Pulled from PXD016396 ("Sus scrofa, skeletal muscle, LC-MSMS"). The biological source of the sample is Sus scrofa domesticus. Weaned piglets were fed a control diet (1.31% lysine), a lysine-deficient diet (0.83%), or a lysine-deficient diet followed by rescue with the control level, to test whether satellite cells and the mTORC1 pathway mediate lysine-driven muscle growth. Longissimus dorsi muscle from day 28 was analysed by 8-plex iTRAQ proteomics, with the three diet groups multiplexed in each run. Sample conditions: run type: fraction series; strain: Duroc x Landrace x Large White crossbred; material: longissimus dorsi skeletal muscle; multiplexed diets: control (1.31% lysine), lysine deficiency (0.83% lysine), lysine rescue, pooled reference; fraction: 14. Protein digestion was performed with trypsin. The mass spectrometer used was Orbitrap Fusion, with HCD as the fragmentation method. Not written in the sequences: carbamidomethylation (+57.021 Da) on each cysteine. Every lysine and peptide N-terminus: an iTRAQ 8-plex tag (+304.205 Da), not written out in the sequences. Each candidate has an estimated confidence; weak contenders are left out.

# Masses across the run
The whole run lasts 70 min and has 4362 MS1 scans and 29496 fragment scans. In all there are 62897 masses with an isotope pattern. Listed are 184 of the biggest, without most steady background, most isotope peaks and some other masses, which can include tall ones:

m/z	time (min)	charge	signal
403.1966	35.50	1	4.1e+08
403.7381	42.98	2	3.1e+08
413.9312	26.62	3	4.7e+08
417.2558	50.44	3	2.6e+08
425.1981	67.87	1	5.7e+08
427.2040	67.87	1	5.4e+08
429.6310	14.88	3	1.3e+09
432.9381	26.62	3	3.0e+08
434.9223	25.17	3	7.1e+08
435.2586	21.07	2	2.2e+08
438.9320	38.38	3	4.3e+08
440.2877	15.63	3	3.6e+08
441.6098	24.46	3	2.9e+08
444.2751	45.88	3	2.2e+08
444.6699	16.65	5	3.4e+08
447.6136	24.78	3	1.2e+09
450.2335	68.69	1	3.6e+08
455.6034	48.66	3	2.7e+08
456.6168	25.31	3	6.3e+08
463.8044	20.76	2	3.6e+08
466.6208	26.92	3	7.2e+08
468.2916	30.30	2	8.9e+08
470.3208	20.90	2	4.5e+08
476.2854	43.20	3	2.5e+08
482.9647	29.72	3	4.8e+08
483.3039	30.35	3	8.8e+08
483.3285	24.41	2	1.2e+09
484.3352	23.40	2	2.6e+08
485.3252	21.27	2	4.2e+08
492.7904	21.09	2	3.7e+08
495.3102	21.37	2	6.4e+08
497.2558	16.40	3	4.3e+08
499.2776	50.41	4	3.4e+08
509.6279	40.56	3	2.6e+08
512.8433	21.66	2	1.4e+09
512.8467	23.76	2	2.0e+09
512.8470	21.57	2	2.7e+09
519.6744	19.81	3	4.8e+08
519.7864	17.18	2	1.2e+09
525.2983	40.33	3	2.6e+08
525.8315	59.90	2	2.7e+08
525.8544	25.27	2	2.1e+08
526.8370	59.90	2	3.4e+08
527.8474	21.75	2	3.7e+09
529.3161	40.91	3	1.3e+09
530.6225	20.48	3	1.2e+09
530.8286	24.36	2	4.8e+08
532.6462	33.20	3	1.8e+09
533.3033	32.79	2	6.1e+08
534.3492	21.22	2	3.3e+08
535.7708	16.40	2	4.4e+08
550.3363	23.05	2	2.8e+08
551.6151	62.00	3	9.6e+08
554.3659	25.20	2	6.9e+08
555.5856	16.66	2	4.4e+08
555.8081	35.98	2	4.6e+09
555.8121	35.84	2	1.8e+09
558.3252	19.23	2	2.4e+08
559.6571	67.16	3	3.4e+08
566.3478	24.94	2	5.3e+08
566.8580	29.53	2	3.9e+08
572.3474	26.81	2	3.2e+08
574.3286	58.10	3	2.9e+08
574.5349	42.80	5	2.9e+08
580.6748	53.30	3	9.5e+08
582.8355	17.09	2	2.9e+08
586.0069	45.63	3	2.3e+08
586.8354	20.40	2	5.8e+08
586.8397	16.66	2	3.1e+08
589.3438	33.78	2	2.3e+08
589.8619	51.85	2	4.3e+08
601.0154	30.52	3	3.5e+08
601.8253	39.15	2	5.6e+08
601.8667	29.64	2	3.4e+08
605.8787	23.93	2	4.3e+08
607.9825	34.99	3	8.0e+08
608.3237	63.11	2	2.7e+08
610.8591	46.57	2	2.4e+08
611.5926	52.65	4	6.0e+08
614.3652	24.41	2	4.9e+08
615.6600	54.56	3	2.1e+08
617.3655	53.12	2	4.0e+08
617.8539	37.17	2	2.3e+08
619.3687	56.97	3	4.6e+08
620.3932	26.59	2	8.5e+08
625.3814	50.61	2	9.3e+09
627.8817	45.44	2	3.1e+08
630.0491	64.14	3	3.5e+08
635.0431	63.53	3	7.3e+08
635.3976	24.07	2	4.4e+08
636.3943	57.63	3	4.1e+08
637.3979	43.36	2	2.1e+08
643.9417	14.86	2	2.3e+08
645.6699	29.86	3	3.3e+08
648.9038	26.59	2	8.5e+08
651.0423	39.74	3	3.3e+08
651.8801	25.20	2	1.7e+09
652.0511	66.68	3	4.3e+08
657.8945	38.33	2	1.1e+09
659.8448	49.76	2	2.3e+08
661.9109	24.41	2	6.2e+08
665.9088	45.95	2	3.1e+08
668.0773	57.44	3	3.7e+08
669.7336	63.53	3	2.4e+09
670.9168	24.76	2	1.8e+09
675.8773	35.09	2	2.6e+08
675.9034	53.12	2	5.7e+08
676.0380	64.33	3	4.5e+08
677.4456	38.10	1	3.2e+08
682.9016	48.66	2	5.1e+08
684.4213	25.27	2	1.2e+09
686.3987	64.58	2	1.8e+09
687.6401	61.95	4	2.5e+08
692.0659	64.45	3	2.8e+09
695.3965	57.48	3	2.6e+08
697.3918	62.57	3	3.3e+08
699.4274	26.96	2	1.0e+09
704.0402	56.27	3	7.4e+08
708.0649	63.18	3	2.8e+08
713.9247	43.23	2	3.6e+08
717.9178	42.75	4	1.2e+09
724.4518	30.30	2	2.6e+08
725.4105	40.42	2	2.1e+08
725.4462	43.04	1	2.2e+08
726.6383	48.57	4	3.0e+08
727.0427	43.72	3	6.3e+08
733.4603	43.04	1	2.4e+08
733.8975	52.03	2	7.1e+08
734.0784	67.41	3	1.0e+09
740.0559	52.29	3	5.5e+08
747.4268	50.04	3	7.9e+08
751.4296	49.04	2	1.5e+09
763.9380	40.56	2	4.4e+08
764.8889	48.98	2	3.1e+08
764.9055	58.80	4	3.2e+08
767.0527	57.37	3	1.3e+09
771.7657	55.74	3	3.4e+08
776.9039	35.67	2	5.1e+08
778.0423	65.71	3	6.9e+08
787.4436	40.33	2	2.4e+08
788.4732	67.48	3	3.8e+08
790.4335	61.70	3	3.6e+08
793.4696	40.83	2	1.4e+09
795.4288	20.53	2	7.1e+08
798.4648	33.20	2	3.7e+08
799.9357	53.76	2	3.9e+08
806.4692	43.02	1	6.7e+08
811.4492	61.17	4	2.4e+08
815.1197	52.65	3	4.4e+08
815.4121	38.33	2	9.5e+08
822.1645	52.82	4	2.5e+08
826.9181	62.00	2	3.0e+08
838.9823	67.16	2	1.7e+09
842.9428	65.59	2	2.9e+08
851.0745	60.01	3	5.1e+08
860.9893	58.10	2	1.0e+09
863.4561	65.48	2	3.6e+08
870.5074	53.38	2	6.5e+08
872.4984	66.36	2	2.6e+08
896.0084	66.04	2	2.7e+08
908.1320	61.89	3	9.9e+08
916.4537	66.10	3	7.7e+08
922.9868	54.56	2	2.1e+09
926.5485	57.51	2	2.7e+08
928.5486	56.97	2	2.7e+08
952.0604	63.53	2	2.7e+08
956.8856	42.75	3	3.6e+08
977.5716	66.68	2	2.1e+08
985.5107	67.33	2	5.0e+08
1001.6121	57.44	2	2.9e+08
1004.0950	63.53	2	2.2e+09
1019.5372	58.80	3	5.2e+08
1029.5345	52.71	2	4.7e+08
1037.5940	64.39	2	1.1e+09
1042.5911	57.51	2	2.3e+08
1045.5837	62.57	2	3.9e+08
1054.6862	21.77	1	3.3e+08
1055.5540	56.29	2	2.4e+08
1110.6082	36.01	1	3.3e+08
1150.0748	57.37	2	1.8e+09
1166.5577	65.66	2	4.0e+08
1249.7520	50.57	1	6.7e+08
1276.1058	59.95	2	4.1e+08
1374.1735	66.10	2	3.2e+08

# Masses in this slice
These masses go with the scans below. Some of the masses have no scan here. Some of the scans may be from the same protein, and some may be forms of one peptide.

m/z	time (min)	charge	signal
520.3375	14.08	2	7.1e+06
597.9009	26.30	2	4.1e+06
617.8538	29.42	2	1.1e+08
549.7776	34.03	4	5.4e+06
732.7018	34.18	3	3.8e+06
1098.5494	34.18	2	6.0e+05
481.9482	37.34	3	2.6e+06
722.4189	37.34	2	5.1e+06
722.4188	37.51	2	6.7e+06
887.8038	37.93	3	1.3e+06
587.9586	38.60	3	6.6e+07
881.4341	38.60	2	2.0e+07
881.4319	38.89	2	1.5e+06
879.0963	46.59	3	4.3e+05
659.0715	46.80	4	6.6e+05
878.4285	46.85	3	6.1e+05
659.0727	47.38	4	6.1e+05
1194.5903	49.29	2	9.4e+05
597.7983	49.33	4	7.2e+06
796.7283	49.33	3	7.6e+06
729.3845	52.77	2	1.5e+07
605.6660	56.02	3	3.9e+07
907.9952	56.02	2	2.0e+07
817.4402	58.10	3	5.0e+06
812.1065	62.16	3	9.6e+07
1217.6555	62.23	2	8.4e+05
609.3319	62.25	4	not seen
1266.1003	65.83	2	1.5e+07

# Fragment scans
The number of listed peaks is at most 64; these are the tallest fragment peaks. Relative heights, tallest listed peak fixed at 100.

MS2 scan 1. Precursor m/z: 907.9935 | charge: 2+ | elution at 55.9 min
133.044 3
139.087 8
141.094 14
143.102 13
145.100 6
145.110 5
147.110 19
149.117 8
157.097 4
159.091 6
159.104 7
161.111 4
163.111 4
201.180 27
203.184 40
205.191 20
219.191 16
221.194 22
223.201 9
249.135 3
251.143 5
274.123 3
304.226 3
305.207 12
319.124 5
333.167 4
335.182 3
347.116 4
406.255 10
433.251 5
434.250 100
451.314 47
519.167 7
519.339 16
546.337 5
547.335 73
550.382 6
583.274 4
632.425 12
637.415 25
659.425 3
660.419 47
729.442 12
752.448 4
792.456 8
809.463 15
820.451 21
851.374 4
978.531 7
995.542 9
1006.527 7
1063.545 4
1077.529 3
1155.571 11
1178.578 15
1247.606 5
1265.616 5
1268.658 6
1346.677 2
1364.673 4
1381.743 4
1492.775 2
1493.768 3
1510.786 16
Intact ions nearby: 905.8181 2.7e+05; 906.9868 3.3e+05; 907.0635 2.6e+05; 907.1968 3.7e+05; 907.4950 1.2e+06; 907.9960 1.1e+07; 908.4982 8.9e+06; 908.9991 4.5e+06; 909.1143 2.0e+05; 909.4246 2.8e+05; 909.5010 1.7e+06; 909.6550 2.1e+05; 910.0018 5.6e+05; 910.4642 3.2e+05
Candidates: {"ELICWGDSVK": "99%"}
Protein: Glycogen debranching enzyme (A0A8D0QTU1)
Peak labels: b1 at 434.250, b2 at 547.335, y1 at 451.314, b3 at 660.419, y3 at 637.415, b4 at 820.451, a2 at 519.339, b7 at 1178.578, y5 at 809.463, a3 at 632.425, y7 at 1155.571, a1 at 406.255, y6 at 995.542, a4 at 792.456, a5 at 978.531, b5 at 1006.527, y2 at 550.382, y8 at 1268.658, imm. W at 159.091, b8 at 1265.616, b8-H2O at 1247.606, y9 at 1381.743, int CW at 347.116, y4 at 752.448, b6 at 1063.545, b9 at 1364.673, imm. C(cam) at 133.044, int IC at 274.123, b9-H2O at 1346.677

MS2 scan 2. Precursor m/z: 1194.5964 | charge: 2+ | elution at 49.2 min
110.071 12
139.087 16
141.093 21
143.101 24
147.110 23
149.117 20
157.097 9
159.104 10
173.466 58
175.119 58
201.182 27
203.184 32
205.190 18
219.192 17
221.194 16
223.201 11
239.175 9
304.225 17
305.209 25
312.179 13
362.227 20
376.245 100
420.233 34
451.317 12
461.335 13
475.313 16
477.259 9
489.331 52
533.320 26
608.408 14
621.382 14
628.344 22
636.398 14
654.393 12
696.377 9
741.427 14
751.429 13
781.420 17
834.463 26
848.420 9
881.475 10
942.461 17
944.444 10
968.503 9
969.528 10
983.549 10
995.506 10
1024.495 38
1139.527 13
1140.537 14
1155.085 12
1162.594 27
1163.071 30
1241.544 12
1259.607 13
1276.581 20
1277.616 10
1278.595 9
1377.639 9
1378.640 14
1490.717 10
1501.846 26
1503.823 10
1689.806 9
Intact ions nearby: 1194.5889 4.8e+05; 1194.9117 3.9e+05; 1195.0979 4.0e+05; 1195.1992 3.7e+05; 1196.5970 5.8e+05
Candidates: {"ALFM[Oxidation]DITHDNECPIVHR": "90%"}
Protein: Glycogen debranching enzyme (A0A8D0QTU1)
Peak labels: b1 at 376.245, y1 at 175.119, b2 at 489.331, y8 at 1024.495, precursor-CH4SO^2+ at 1162.594, b5-CH4SO at 834.463, y10 at 1276.581, y6 at 781.420, b3 at 636.398, y5 at 621.382, y9 iso1 at 1140.537, a3 at 608.408, y11 iso1 at 1378.640, y2 at 312.179, y9 at 1139.527, a2 at 461.335, imm. H at 110.071, y12 at 1490.717, y11 at 1377.639

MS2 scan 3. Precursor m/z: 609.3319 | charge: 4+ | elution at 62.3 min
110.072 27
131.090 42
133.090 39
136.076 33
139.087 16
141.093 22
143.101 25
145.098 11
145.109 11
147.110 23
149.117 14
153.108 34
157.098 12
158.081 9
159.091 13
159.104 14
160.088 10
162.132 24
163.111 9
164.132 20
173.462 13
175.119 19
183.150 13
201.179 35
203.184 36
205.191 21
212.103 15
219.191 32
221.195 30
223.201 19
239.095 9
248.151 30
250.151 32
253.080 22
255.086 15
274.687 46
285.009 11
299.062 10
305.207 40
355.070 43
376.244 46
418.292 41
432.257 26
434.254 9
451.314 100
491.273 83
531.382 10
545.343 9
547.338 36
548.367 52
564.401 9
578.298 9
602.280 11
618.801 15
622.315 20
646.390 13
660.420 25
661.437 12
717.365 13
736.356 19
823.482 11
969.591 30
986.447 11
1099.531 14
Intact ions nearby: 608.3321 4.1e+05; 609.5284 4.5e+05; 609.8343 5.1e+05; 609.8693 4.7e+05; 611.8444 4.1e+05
Candidates: {"ESGYNMIHLTPLQTLGLSR": "90%"}
Protein: Glycogen debranching enzyme (A0A8D0QTU1)
Peak labels: imm. Y at 136.076, imm. H at 110.072, y4 at 432.257, y1 at 175.119, b8^2+ at 618.801, b7 at 1099.531, y6 at 646.390, b10-NH3^2+ at 717.365, b6 at 986.447, b3 at 578.298, y5 at 545.343, b1 at 434.254

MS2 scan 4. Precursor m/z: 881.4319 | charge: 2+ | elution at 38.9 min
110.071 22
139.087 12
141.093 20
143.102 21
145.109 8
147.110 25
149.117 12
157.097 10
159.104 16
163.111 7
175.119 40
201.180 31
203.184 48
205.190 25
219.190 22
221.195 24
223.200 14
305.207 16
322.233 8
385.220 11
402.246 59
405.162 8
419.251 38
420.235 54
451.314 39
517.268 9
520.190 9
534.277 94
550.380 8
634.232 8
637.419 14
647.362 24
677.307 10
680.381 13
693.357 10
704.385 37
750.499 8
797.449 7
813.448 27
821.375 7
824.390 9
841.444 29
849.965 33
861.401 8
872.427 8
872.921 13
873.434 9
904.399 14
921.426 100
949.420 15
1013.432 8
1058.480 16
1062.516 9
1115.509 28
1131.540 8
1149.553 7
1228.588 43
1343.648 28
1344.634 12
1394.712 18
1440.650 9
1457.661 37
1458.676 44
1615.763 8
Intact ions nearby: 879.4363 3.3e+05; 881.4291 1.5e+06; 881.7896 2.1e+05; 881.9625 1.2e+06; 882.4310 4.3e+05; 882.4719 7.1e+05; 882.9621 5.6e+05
Candidates: {"NDLGHPFCDNLR": "99%"}
Protein: Glycogen debranching enzyme (A0A8D0QTU1)
Peak labels: y7 at 921.426, b2 at 534.277, y3 at 402.246, b10-NH3 iso1 at 1458.676, y10 at 1228.588, y1 at 175.119, b1 at 419.251, b10-NH3 at 1457.661, b4 at 704.385, b5 at 841.444, y9 at 1115.509, a5 at 813.448, b3 at 647.362, imm. H at 110.071, y8 at 1058.480, y7-NH3 at 904.399, precursor-NH3^2+ at 872.921, y3-NH3 at 385.220, y5 at 677.307, y4 at 517.268, precursor-H2O^2+ at 872.427, int PFCDN at 634.232

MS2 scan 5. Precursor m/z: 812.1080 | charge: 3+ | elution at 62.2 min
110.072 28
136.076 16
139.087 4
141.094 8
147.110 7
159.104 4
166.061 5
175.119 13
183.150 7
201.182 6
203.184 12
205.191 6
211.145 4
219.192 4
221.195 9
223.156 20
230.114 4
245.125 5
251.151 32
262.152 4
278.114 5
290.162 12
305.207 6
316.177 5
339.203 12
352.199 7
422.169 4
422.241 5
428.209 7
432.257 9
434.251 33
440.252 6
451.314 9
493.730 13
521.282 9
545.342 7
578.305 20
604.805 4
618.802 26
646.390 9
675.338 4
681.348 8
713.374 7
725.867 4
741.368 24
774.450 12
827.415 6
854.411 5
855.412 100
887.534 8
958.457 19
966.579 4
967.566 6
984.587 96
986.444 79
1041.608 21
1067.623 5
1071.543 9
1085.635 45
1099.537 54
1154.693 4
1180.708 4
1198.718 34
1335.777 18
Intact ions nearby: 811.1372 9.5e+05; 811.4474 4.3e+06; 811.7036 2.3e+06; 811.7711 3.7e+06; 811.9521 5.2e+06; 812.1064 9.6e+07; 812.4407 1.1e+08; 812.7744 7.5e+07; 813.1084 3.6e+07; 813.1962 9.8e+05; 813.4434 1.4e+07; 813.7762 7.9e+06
Same neutral mass as scan 3, in a different charge state and at about the same time. The peaks in common include that scan's b3, b6, b7, b8^2+, y1, y4, y5 and y6.
Candidates: {"ESGYNMIHLTPLQTLGLSR": "99%"}
Protein: Glycogen debranching enzyme (A0A8D0QTU1)
Peak labels: b5 at 855.412, y9 at 984.587, b6 at 986.444, b7 at 1099.537, y10 at 1085.635, y11 at 1198.718, b1 at 434.251, int IH at 251.151, imm. H at 110.072, b8^2+ at 618.802, b4 at 741.368, int IH-CO at 223.156, b3 at 578.305, a6 at 958.457, y12 at 1335.777, imm. Y at 136.076, y1 at 175.119, int PLQ at 339.203, y7 at 774.450, y6 at 646.390, b2 at 521.282, a7 at 1071.543, y4 at 432.257, y8 at 887.534, a4 at 713.374, int HLT at 352.199, y5 at 545.342, int PL-CO at 183.150, int TPLQ at 440.252, y9-NH3 at 967.566, y10-H2O at 1067.623, int YN at 278.114, y2-NH3 at 245.125, int PL at 211.145, b9^2+ at 675.338, y2 at 262.152, b10^2+ at 725.867, int QT at 230.114, y9-H2O at 966.579, y11-H2O at 1180.708, int SGYN at 422.169

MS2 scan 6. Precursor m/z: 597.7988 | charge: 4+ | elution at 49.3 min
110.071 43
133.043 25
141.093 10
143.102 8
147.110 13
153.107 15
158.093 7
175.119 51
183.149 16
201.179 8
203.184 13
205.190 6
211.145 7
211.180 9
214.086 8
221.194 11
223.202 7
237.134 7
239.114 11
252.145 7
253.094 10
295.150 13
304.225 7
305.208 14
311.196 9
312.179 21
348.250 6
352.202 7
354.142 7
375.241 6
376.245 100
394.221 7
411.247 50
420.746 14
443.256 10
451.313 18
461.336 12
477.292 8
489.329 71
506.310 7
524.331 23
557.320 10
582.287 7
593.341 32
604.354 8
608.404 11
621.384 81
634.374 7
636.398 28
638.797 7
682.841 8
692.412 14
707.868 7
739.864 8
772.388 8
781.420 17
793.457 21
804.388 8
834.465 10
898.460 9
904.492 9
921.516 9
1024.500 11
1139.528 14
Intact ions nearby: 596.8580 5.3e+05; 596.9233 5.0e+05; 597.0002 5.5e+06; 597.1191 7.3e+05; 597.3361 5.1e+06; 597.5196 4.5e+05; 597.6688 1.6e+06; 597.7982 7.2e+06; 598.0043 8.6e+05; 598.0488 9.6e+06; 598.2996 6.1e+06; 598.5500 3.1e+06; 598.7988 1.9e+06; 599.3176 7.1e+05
The same neutral mass as scan 2, at another charge and at about the same time. The peaks in common include that scan's b2, b3, y1, y2, y5, y6, y8 and y9.
Candidates: {"ALFM[Oxidation]DITHDNECPIVHR": "99%"}
Protein: Glycogen debranching enzyme (A0A8D0QTU1)
Peak labels: y5 at 621.384, b2 at 489.329, y1 at 175.119, y3 at 411.247, imm. H at 110.071, b3 at 636.398, imm. C(cam) at 133.043, y4 at 524.331, y2 at 312.179, y6 at 781.420, int PI-CO at 183.149, y9 at 1139.528, y2-NH3 at 295.150, a2 at 461.336, y8 at 1024.500, int TH at 239.114, a3 at 608.404, int HD at 253.094, b5-CH4SO at 834.465, b5 at 898.460, y5^2+ at 311.196, b11^2+ at 804.388, b10^2+ at 739.864, b9^2+ at 682.841, y5-NH3 at 604.354, int THD at 354.142, y10^2+ at 638.797, int VH at 237.134, int PI at 211.145, y1-NH3 at 158.093, y3-NH3 at 394.221

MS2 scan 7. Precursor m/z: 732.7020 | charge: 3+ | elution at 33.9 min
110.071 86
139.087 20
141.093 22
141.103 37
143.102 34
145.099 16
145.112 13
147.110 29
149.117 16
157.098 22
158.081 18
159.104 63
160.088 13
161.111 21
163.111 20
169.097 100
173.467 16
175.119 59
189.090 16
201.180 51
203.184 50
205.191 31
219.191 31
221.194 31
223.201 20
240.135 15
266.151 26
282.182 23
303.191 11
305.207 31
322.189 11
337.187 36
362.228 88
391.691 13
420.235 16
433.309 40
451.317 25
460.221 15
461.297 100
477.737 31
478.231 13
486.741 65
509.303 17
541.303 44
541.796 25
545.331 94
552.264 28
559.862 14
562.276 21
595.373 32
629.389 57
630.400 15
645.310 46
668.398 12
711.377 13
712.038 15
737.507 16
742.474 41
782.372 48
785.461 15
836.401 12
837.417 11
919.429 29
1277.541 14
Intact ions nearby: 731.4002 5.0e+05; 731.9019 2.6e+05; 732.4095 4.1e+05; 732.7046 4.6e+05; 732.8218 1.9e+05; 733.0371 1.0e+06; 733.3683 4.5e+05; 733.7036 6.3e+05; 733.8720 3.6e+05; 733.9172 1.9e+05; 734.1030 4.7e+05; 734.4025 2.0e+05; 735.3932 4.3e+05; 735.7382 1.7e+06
Candidates: {"GVPALIENDHHM[Oxidation]NCIR": "90%"}
Protein: Glycogen debranching enzyme (A0A8D0QTU1)
Peak labels: b2 at 461.297, b1 at 362.228, imm. H at 110.071, y1 at 175.119, b4 at 629.389, y6-CH4SO at 782.372, y5-CH4SO at 645.310, b5 at 742.474, a2 at 433.309, y7-CH4SO at 919.429, int PAL at 282.182, y4 at 562.276, y10-CH4SO at 1277.541

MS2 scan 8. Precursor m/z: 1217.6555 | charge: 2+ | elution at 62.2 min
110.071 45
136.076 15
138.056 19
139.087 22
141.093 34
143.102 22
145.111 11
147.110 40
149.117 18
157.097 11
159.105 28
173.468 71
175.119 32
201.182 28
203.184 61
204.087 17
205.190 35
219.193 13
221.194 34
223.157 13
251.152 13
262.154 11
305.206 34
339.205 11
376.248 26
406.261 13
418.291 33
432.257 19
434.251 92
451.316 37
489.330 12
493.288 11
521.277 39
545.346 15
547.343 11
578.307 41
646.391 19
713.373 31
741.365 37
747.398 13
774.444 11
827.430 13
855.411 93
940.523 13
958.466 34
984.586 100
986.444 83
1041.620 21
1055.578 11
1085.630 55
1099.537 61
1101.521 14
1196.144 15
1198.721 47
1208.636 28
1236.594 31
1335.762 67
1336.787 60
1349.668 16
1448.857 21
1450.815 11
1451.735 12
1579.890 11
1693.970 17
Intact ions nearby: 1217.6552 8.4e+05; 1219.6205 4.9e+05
Same neutral mass as scan 3, at another charge and at about the same time. Shared peaks include that scan's b1, b3, b6, b7, y1, y4, y5 and y6.
Candidates: {"ESGYNMIHLTPLQTLGLSR": "99%"}
Protein: Glycogen debranching enzyme (A0A8D0QTU1)
Peak labels: y9 at 984.586, b5 at 855.411, b1 at 434.251, b6 at 986.444, y12 at 1335.762, b7 at 1099.537, y10 at 1085.630, y11 at 1198.721, imm. H at 110.071, b3 at 578.307, b2 at 521.277, b4 at 741.365, y1 at 175.119, a4 at 713.373, b8 at 1236.594, precursor-H2O^2+ at 1208.636, y13 at 1448.857, y6 at 646.391, y4 at 432.257, y15 at 1693.970, b9 at 1349.668, imm. Y at 136.076, y5 at 545.346, int IH-CO at 223.157, a1 at 406.261, int IH at 251.152, y7 at 774.444, y14 at 1579.890, int PLQ at 339.205, a2 at 493.288, y2 at 262.154

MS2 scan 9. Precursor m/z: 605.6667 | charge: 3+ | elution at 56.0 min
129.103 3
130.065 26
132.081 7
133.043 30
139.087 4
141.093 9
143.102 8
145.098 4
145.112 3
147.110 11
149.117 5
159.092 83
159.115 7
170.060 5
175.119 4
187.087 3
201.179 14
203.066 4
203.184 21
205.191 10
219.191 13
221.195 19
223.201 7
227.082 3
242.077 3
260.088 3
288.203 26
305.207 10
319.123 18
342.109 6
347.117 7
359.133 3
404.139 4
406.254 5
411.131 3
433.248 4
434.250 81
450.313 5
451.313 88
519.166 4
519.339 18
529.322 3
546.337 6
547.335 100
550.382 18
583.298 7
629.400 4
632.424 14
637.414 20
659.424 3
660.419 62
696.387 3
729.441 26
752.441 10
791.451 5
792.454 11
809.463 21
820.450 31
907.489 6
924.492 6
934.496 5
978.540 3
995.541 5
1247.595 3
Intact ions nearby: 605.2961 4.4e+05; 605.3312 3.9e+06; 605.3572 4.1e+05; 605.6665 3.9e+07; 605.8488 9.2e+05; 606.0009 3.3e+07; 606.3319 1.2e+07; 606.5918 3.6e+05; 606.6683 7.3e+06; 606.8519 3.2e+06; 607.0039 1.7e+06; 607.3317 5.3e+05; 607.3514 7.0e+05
Same neutral mass as scan 1, in a different charge state and at about the same time. The peaks in common include scan 1's b3, b4, y1, y2, y3, y4, y5 and y6.
Candidates: {"ELICWGDSVK": "99%"}
Protein: Glycogen debranching enzyme (A0A8D0QTU1)
Peak labels: b2 at 547.335, y1 at 451.313, imm. W at 159.092, b1 at 434.250, b3 at 660.419, b4 at 820.450, imm. C(cam) at 133.043, y5 at 809.463, y3 at 637.414, a2 at 519.339, y2 at 550.382, int CW-CO at 319.123, a3 at 632.424, a4 at 792.454, y4 at 752.441, int CW at 347.117, y5-H2O at 791.451, a1 at 406.254, y6 at 995.541, int DS at 203.066, int GDS-H2O at 242.077, b8-H2O at 1247.595, int GDS at 260.088, int WGD at 359.133, b2-H2O at 529.322

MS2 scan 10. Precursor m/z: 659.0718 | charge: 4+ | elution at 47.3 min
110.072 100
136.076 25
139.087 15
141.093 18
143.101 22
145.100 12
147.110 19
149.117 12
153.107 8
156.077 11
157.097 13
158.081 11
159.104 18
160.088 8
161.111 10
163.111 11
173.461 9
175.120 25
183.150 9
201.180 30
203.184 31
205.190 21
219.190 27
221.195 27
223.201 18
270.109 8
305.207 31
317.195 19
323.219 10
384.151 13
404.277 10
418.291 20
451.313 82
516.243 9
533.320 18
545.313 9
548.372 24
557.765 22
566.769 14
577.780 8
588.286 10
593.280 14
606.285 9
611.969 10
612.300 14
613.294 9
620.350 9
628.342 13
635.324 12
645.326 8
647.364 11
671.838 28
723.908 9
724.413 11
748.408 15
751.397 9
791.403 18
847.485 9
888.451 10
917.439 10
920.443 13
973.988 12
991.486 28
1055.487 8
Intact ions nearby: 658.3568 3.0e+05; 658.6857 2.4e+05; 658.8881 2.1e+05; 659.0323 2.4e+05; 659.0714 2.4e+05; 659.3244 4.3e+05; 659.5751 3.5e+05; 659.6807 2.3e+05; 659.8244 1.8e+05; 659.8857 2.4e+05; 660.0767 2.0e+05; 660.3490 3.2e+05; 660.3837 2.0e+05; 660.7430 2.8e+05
Candidates: {"LDNCHSTPLHVAEYM[Oxidation]LDAAR": "99%"}
Protein: Glycogen debranching enzyme (A0A8D0QTU1)
Peak labels: imm. H at 110.072, y9-CH4SO at 991.486, b9^2+ at 671.838, y1 at 175.120, imm. Y at 136.076, b7-H2O^2+ at 557.765, b1 at 418.291, y3 at 317.195, b2 at 533.320, y7-CH4SO at 791.403, b7^2+ at 566.769, y6-CH4SO at 628.342, y8-CH4SO at 920.443, b3 at 647.364, b6^2+ at 516.243, b8-H2O^2+ at 606.285, y5 at 545.313, y10^2+ at 577.780, y9 at 1055.487

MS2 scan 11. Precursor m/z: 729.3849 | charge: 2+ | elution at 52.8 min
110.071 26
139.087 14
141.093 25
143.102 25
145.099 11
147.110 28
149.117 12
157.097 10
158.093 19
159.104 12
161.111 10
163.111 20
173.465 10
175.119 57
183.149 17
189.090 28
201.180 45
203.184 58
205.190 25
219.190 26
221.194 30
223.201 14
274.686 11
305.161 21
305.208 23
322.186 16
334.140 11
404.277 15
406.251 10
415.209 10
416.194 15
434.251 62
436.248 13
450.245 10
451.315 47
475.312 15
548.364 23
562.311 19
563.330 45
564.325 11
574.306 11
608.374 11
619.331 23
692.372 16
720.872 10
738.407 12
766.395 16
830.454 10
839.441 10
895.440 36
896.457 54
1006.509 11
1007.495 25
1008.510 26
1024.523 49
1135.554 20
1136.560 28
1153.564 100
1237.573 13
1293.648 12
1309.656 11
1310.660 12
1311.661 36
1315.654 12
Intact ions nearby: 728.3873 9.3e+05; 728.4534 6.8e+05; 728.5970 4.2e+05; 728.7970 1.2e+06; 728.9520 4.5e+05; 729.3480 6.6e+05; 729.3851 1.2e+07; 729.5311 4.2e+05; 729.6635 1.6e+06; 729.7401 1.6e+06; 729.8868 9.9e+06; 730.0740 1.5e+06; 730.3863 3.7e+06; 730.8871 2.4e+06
Candidates: {"EQGFELQFR": "99%"}
Protein: Glycogen debranching enzyme (A0A8D0QTU1)
Peak labels: b1 at 434.251, y1 at 175.119, y7 at 896.457, y8 at 1024.523, y4 at 563.330, b5 at 895.440, y8-NH3 at 1007.495, b3 at 619.331, y2-NH3 at 305.161, y1-NH3 at 158.093, b2 at 562.311, y2 at 322.186, b4 at 766.395, y5 at 692.372, a4 at 738.407, y8-H2O at 1006.509, int GFE at 334.140, y6 at 839.441, y3 at 450.245, precursor-NH3^2+ at 720.872

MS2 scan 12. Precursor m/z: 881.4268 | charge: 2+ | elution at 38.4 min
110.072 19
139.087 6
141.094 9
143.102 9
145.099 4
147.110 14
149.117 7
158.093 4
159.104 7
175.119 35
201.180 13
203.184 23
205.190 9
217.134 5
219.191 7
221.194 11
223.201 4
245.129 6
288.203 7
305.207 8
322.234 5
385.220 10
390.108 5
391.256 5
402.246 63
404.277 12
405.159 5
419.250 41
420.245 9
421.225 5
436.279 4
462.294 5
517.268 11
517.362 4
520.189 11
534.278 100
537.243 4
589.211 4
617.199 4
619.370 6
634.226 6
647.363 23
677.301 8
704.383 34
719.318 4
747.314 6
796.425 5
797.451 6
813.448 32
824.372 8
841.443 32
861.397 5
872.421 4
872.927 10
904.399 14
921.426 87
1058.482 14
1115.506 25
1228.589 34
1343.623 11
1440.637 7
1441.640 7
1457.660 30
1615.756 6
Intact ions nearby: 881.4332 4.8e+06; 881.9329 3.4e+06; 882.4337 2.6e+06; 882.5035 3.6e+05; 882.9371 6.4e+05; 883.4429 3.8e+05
Same precursor as scan 4 and at about the same time. Shared peaks include scan 4's y1, y3, y4, y5, y7, y8, y9 and y10.
Candidates: {"NDLGHPFCDNLR": "99%"}
Protein: Glycogen debranching enzyme (A0A8D0QTU1)
Peak labels: b2 at 534.278, y7 at 921.426, y3 at 402.246, b1 at 419.250, y1 at 175.119, b4 at 704.383, y10 at 1228.589, a5 at 813.448, b5 at 841.443, b10-NH3 at 1457.660, y9 at 1115.506, b3 at 647.363, imm. H at 110.072, y7-NH3 at 904.399, y8 at 1058.482, int PFCD at 520.189, y11 at 1343.623, y4 at 517.268, precursor-NH3^2+ at 872.927, y3-NH3 at 385.220, y6 at 824.372, y5 at 677.301, y2 at 288.203, int PFCDN at 634.226, a3 at 619.370, int PFCDNL at 747.314, int PF at 245.129, int PFC at 405.159, int CDN at 390.108, a1 at 391.256, int PF-CO at 217.134, precursor-H2O^2+ at 872.421, y1-NH3 at 158.093

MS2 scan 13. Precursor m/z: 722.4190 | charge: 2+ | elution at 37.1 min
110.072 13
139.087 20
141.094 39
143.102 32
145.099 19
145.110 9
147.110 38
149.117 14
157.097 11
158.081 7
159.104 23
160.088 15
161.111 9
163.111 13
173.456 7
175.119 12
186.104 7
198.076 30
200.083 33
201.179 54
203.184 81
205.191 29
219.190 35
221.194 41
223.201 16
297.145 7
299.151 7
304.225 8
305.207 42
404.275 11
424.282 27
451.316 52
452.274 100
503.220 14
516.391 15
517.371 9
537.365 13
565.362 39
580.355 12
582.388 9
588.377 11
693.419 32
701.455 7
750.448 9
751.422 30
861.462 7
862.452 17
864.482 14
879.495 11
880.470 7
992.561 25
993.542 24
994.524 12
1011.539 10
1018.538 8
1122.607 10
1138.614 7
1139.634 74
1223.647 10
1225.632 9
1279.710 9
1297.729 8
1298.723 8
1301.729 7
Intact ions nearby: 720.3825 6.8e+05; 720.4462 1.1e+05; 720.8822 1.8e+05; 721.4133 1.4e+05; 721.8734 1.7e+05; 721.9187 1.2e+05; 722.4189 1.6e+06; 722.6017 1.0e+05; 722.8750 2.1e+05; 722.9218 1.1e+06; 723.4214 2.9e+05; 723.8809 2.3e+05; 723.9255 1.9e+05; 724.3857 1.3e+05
Candidates: {"FLQGNEK": "99%"}
Protein: Glycogen debranching enzyme (A0A8D0QTU1)
Peak labels: b1 at 452.274, y1 at 451.316, b2 at 565.362, b3 at 693.419, y4 at 751.422, a1 at 424.282, y6 at 992.561, y5-NH3 at 862.452, b5 at 864.482, a2 at 537.365, y2 at 580.355, b4 at 750.448, y5-H2O at 861.462

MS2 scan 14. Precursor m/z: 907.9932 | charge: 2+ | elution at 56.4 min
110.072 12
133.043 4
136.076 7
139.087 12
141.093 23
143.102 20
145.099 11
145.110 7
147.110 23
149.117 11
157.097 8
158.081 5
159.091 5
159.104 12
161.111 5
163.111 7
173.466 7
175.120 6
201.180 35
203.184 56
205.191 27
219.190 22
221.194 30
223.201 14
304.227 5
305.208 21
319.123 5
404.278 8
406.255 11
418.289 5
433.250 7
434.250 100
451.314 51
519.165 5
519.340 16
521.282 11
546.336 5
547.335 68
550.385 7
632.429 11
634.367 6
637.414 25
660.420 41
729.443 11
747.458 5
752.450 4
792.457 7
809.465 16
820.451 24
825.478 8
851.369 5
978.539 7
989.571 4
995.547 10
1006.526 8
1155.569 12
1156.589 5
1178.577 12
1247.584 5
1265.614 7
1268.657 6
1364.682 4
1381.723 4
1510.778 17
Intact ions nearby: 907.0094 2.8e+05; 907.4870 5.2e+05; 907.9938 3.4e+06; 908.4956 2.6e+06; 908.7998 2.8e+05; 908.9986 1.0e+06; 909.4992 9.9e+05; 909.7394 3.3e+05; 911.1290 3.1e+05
The same precursor as scan 1. Recurring here: scan 1's y2, y3, y4, y5, y6, y7, y8 and y9.
Candidates: {"ELICWGDSVK": "99%"}
Protein: Glycogen debranching enzyme (A0A8D0QTU1)
Peak labels: b1 at 434.250, b2 at 547.335, y1 at 451.314, b3 at 660.420, y3 at 637.414, b4 at 820.451, a2 at 519.340, y5 at 809.465, b7 at 1178.577, y7 at 1155.569, a3 at 632.429, a1 at 406.255, y6 at 995.547, b5 at 1006.526, y2 at 550.385, a4 at 792.457, a5 at 978.539, b8 at 1265.614, y8 at 1268.657, imm. W at 159.091, b8-H2O at 1247.584, int CWGD at 519.165, y9 at 1381.723, y4 at 752.450, imm. C(cam) at 133.043, b9 at 1364.682

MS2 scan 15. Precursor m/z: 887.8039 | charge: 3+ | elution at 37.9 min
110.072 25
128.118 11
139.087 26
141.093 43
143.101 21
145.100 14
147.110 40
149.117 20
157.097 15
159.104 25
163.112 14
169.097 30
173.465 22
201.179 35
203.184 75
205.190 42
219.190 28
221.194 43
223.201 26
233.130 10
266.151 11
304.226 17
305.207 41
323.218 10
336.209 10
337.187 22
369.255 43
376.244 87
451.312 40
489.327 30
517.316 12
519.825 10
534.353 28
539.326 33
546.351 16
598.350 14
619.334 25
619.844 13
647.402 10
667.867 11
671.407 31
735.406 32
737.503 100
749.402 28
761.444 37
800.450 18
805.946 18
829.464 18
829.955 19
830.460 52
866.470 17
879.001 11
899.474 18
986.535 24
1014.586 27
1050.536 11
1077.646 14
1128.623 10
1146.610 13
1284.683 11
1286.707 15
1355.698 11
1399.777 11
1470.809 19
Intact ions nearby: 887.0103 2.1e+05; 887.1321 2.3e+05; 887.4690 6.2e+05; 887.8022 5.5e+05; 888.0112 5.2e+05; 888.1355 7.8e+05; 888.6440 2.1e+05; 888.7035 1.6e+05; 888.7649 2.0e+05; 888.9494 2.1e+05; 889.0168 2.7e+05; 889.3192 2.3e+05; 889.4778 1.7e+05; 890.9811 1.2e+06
Candidates: {"KPQDCPYLWEHM[Oxidation]K at M+1": "99%"}
Protein: Glycogen debranching enzyme (A0A8D0QTU1)
Peak labels: b1 at 737.503, b1^2+ at 369.255, y1 at 451.312, b4^2+ at 539.326, y3 at 735.406, y3-CH4SO at 671.407, b7^2+ at 749.402, y2-CH4SO at 534.353, b5^2+ at 619.334, imm. H at 110.072, y5-CH4SO at 986.535, y4-CH4SO at 800.450, b8^2+ at 805.946, b4 at 1077.646, y2 at 598.350, y6-NH3 at 1146.610, y5 at 1050.536, b6^2+ at 667.867

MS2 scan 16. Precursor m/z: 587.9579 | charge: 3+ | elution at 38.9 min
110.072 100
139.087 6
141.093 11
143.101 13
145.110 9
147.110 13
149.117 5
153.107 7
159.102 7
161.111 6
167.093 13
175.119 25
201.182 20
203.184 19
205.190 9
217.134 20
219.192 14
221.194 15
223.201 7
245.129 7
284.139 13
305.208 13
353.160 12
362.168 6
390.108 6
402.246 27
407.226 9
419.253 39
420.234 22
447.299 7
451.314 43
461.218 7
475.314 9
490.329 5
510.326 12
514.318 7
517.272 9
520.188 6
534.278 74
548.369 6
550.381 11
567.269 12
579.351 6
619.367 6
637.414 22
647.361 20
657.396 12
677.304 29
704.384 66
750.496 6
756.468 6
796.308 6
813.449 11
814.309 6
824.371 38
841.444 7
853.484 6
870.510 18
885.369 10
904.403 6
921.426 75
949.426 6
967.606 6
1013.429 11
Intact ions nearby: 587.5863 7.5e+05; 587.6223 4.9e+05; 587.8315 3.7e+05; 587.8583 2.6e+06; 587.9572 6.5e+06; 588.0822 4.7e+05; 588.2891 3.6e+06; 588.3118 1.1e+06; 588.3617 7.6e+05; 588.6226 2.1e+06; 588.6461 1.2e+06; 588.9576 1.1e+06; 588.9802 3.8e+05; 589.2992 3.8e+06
Same neutral mass as scan 4, at another charge and at about the same time. Shared peaks include that scan's b3, b4, b5, y1, y3, y4, y5 and y7.
Candidates: {"NDLGHPFCDNLR": "99%"}
Protein: Glycogen debranching enzyme (A0A8D0QTU1)
Peak labels: imm. H at 110.072, y7 at 921.426, b2 at 534.278, b4 at 704.384, b1 at 419.253, y6 at 824.371, y5 at 677.304, y3 at 402.246, y1 at 175.119, int PF-CO at 217.134, b3 at 647.361, a5 at 813.449, y4 at 517.272, y7^2+ at 461.218, int PF at 245.129, b5 at 841.444, y7-NH3 at 904.403, int CDN at 390.108, int PFCD at 520.188, a3 at 619.367

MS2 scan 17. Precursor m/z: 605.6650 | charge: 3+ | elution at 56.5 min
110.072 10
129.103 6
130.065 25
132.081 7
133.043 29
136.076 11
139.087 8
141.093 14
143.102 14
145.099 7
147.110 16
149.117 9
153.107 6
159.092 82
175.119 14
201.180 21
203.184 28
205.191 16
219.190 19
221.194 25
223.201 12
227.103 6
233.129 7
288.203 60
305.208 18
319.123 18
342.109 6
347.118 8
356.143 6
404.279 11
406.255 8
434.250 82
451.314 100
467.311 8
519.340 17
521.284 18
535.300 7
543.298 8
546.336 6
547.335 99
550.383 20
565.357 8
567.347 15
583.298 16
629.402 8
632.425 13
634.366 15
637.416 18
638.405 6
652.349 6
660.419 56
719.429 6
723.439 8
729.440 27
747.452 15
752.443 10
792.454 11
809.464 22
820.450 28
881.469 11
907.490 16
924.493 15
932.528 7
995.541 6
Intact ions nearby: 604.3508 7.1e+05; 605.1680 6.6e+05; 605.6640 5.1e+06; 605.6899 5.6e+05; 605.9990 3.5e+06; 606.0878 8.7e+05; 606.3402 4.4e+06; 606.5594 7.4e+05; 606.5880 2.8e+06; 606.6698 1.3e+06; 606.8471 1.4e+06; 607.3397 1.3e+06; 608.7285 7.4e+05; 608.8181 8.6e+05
The same neutral mass as scan 1, in a different charge state. Recurring here: that scan's b3, b4, y1, y2, y3, y4, y5 and y6.
Candidates: {"ELICWGDSVK": "99%"}
Protein: Glycogen debranching enzyme (A0A8D0QTU1)
Peak labels: y1 at 451.314, b2 at 547.335, imm. W at 159.092, b1 at 434.250, b3 at 660.419, imm. C(cam) at 133.043, b4 at 820.450, y5 at 809.464, y2 at 550.383, y3 at 637.416, int CW-CO at 319.123, a2 at 519.340, a3 at 632.425, a4 at 792.454, y4 at 752.443, int CW at 347.118, a1 at 406.255, y6 at 995.541

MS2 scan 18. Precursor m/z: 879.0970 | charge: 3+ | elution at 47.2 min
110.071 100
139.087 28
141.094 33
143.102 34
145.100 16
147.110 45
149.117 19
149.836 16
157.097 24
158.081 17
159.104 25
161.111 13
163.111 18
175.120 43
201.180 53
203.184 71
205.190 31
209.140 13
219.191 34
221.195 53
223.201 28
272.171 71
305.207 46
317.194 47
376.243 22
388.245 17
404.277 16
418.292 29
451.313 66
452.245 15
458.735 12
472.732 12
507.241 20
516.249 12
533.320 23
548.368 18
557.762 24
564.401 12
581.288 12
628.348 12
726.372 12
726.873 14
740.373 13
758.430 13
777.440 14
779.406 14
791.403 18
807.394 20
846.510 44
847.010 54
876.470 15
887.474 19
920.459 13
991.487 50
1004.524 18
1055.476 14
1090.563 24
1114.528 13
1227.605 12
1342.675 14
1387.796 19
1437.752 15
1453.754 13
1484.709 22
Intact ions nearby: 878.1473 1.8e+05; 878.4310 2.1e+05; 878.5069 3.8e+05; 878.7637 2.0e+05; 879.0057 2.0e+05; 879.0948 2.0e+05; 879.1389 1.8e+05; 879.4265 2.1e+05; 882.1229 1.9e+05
Candidates: {"LDNCHSTPLHVAEYM[Oxidation]LDAAR at M+2": "99%"}
Protein: Glycogen debranching enzyme (A0A8D0QTU1)
Peak labels: imm. H at 110.071, y9-CH4SO at 991.487, y3 at 317.194, y1 at 175.120, b1 at 418.292, b7-H2O^2+ at 557.762, b2 at 533.320, y13-NH3 at 1484.709, b6-H2O^2+ at 507.241, b4 at 807.394, y7-CH4SO at 791.403, y13-CH4SO at 1437.752, a4 at 779.406, b9 at 1342.675, y9 at 1055.476, b7-H2O at 1114.528, b10^2+ at 740.373, b5^2+ at 472.732, b6^2+ at 516.249, y11-CH4SO at 1227.605

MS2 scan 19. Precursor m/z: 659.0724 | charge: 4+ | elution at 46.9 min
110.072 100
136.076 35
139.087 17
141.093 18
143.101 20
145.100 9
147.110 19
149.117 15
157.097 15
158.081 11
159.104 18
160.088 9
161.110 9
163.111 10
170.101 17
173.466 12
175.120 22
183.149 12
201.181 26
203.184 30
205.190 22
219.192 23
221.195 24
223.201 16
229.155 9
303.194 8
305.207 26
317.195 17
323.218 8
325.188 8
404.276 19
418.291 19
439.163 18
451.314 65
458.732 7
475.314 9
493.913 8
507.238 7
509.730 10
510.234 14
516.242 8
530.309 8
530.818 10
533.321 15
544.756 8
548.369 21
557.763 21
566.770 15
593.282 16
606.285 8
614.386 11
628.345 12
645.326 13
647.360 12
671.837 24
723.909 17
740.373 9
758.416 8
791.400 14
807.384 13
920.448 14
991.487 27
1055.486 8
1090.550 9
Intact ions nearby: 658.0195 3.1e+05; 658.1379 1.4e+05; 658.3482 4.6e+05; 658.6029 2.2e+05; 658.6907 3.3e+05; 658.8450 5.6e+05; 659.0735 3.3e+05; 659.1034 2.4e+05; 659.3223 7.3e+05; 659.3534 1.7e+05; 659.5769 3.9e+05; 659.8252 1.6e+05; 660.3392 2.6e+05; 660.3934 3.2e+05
The same precursor as scan 10 and at about the same time. Recurring here: scan 10's b2, b3, b6^2+, b7^2+, b9^2+, y1, y3 and y9.
Candidates: {"LDNCHSTPLHVAEYM[Oxidation]LDAAR": "99%"}
Protein: Glycogen debranching enzyme (A0A8D0QTU1)
Peak labels: imm. H at 110.072, imm. Y at 136.076, y9-CH4SO at 991.487, b9^2+ at 671.837, y1 at 175.120, b7-H2O^2+ at 557.763, b1 at 418.291, y3 at 317.195, b2 at 533.321, b7^2+ at 566.770, y7-CH4SO at 791.400, y8-CH4SO at 920.448, b4 at 807.384, b3 at 647.360, y10-CH4SO at 1090.550, b10^2+ at 740.373, b6^2+ at 516.242, b10^3+ at 493.913, b8-H2O^2+ at 606.285, y9 at 1055.486, b6-H2O^2+ at 507.238

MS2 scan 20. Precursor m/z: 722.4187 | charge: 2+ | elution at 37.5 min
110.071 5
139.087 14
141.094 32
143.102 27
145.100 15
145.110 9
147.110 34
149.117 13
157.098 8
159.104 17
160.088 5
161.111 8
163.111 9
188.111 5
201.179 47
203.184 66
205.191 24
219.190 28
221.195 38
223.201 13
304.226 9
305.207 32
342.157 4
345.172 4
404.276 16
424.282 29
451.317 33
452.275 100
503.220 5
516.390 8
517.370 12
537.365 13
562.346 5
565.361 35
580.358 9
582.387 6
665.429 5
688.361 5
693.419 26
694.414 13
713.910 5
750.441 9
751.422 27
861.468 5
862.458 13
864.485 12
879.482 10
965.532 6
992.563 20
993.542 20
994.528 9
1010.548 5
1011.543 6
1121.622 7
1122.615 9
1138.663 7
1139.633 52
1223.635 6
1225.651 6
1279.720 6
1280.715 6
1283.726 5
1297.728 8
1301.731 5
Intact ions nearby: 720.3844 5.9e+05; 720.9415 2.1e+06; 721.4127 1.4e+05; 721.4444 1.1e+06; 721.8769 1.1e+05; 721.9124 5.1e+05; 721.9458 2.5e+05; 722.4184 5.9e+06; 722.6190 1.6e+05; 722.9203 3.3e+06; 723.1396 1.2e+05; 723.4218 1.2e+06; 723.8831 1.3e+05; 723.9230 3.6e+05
The same precursor as scan 13 and at about the same time. The peaks in common include scan 13's b2, b3, b4, b5, y1, y2, y4 and y6.
Candidates: {"FLQGNEK": "99%"}
Protein: Glycogen debranching enzyme (A0A8D0QTU1)
Peak labels: b1 at 452.275, b2 at 565.361, y1 at 451.317, a1 at 424.282, y4 at 751.422, b3 at 693.419, y6 at 992.563, a2 at 537.365, y5-NH3 at 862.458, b5 at 864.485, y5 at 879.482, y2 at 580.358, b4 at 750.441, y5-H2O at 861.468, a3 at 665.429, y2-H2O at 562.346, precursor-NH3^2+ at 713.910

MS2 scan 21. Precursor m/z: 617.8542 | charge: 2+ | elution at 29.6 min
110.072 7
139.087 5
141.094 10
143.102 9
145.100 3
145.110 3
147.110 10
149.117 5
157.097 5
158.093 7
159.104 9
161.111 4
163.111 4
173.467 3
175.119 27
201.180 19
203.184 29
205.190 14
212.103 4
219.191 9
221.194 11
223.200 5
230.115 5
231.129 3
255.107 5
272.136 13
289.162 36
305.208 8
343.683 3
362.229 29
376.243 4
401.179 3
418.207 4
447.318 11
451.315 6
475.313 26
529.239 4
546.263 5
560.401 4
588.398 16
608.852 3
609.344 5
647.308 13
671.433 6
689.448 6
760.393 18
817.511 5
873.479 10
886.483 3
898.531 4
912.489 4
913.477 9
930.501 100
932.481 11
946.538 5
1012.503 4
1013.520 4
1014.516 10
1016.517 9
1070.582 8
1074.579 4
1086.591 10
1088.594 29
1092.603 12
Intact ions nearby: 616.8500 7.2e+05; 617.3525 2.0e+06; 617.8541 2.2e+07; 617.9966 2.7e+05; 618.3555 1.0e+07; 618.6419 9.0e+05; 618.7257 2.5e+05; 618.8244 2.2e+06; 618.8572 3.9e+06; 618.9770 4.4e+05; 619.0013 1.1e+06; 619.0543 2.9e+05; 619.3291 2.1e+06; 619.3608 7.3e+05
Candidates: {"GLLTQENR": "99%"}
Protein: Glycogen debranching enzyme (A0A8D0QTU1)
Peak labels: y2 at 289.162, b1 at 362.229, y1 at 175.119, b2 at 475.313, y6 at 760.393, b3 at 588.398, y2-NH3 at 272.136, y5 at 647.308, a2 at 447.318, y7 at 873.479, y1-NH3 at 158.093, b4 at 689.448, b4-H2O at 671.433, b6 at 946.538, precursor-NH3^2+ at 609.344, b5 at 817.511, y4 at 546.263, a3 at 560.401, y3 at 418.207, y4-NH3 at 529.239, y3-NH3 at 401.179, precursor-H2O^2+ at 608.852

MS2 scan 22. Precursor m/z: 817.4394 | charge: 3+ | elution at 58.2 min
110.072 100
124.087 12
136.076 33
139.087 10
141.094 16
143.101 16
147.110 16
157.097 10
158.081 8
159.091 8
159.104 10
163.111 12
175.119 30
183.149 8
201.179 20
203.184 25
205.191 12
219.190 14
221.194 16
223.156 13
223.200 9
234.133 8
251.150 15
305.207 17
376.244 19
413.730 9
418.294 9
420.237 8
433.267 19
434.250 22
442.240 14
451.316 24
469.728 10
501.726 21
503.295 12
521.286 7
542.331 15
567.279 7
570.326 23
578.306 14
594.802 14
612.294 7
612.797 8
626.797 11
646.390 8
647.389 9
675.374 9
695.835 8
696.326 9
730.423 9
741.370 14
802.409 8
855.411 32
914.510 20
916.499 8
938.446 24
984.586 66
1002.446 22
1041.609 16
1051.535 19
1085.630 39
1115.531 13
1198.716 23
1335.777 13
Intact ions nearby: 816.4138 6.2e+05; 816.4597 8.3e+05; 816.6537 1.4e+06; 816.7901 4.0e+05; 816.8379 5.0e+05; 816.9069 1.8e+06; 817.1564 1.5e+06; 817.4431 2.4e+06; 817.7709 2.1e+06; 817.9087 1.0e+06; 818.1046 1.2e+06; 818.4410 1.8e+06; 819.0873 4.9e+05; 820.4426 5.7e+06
Relative to scan 5, this peptide measures about 15.99 Da heavier. Shared peaks include that scan's b4, b5, y1, y6, y9, y10, y11 and y12. Moved by the same mass, divided by the ion's charge: scan 5's b6 to 1002.446, b7 to 1115.531, b8^2+ to 626.797.
Candidates: {"ESGYNM[Oxidation]IHLTPLQTLGLSR": "99%"}
Protein: Glycogen debranching enzyme (A0A8D0QTU1)
Peak labels: imm. H at 110.072, y9 at 984.586, y10 at 1085.630, imm. Y at 136.076, b5 at 855.411, y1 at 175.119, b6-CH4SO at 938.446, y11 at 1198.716, b1 at 434.250, b6 at 1002.446, b7-CH4SO at 1051.535, int IH at 251.150, b3 at 578.306, b4 at 741.370, b7 at 1115.531, y12 at 1335.777, int IH-CO at 223.156, b8^2+ at 626.797, y6 at 646.390, b2 at 521.286

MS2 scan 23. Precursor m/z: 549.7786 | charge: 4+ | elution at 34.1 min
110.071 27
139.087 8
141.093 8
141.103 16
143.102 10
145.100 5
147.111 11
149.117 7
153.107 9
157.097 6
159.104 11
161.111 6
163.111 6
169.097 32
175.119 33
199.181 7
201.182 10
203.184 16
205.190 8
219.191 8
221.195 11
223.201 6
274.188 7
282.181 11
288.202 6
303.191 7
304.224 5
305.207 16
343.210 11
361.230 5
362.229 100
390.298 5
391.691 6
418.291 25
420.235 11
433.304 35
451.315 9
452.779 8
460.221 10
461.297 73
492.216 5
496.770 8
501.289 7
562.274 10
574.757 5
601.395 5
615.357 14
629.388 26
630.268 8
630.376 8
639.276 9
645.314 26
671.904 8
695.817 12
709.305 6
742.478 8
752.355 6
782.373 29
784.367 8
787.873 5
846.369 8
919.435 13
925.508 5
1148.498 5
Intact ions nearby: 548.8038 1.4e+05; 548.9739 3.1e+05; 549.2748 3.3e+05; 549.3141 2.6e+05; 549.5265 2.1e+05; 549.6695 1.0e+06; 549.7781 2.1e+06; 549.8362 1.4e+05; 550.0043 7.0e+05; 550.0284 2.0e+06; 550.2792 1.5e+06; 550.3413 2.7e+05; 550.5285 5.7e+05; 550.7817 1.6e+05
Same neutral mass as scan 7, in a different charge state and at about the same time. Recurring here: scan 7's b1, b2, b4, b5, y1 and y4.
Candidates: {"GVPALIENDHHM[Oxidation]NCIR": "99%"}
Protein: Glycogen debranching enzyme (A0A8D0QTU1)
Peak labels: b1 at 362.229, b2 at 461.297, a2 at 433.304, y1 at 175.119, int PA at 169.097, y6-CH4SO at 782.373, imm. H at 110.071, y5-CH4SO at 645.314, b4 at 629.388, int PA-CO at 141.103, int PAL at 282.181, y4 at 562.274, y6 at 846.369, b5 at 742.478, y12^2+ at 784.367, y2 at 288.202, y12-CH4SO^2+ at 752.355, y5 at 709.305, a4 at 601.395, y7^2+ at 492.216, y9-CH4SO at 1148.498

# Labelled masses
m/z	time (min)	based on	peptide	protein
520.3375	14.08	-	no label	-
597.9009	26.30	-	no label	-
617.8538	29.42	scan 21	GLLTQENR	Glycogen debranching enzyme (A0A8D0QTU1)
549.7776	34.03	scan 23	GVPALIENDHHM[Oxidation]NCIR	Glycogen debranching enzyme (A0A8D0QTU1)
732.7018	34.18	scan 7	GVPALIENDHHM[Oxidation]NCIR	Glycogen debranching enzyme (A0A8D0QTU1)
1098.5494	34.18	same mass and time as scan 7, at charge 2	GVPALIENDHHM[Oxidation]NCIR	Glycogen debranching enzyme (A0A8D0QTU1)
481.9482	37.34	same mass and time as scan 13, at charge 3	FLQGNEK	Glycogen debranching enzyme (A0A8D0QTU1)
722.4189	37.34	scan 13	FLQGNEK	Glycogen debranching enzyme (A0A8D0QTU1)
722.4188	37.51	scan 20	FLQGNEK	Glycogen debranching enzyme (A0A8D0QTU1)
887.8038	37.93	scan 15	KPQDCPYLWEHM[Oxidation]K at M+1	Glycogen debranching enzyme (A0A8D0QTU1)
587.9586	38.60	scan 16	NDLGHPFCDNLR	Glycogen debranching enzyme (A0A8D0QTU1)
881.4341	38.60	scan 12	NDLGHPFCDNLR	Glycogen debranching enzyme (A0A8D0QTU1)
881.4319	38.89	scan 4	NDLGHPFCDNLR	Glycogen debranching enzyme (A0A8D0QTU1)
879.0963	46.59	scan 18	LDNCHSTPLHVAEYM[Oxidation]LDAAR at M+2	Glycogen debranching enzyme (A0A8D0QTU1)
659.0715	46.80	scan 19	LDNCHSTPLHVAEYM[Oxidation]LDAAR	Glycogen debranching enzyme (A0A8D0QTU1)
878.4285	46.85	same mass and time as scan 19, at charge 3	LDNCHSTPLHVAEYM[Oxidation]LDAAR	Glycogen debranching enzyme (A0A8D0QTU1)
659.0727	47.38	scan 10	LDNCHSTPLHVAEYM[Oxidation]LDAAR	Glycogen debranching enzyme (A0A8D0QTU1)
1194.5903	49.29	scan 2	ALFM[Oxidation]DITHDNECPIVHR	Glycogen debranching enzyme (A0A8D0QTU1)
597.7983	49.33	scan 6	ALFM[Oxidation]DITHDNECPIVHR	Glycogen debranching enzyme (A0A8D0QTU1)
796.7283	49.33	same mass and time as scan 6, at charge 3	ALFM[Oxidation]DITHDNECPIVHR	Glycogen debranching enzyme (A0A8D0QTU1)
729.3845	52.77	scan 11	EQGFELQFR	Glycogen debranching enzyme (A0A8D0QTU1)
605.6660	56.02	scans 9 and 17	ELICWGDSVK	Glycogen debranching enzyme (A0A8D0QTU1)
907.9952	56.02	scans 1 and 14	ELICWGDSVK	Glycogen debranching enzyme (A0A8D0QTU1)
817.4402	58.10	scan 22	ESGYNM[Oxidation]IHLTPLQTLGLSR	Glycogen debranching enzyme (A0A8D0QTU1)
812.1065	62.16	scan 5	ESGYNMIHLTPLQTLGLSR	Glycogen debranching enzyme (A0A8D0QTU1)
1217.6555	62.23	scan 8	ESGYNMIHLTPLQTLGLSR	Glycogen debranching enzyme (A0A8D0QTU1)
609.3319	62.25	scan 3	ESGYNMIHLTPLQTLGLSR	Glycogen debranching enzyme (A0A8D0QTU1)
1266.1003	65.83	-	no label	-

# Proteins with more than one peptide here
- Scans 1, 2, 3, 4, 5, 6, 7, 8, 9, 10, 11, 12, 13, 14, 15, 16, 17, 18, 19, 20, 21, 22 and 23: 10 peptides of Glycogen debranching enzyme (A0A8D0QTU1). These scans cover residues 26-34, 95-101, 152-170, 270-285, 315-322, 483-492, 498-510, 525-544, 619-635 and 958-969 of its 1540 residues.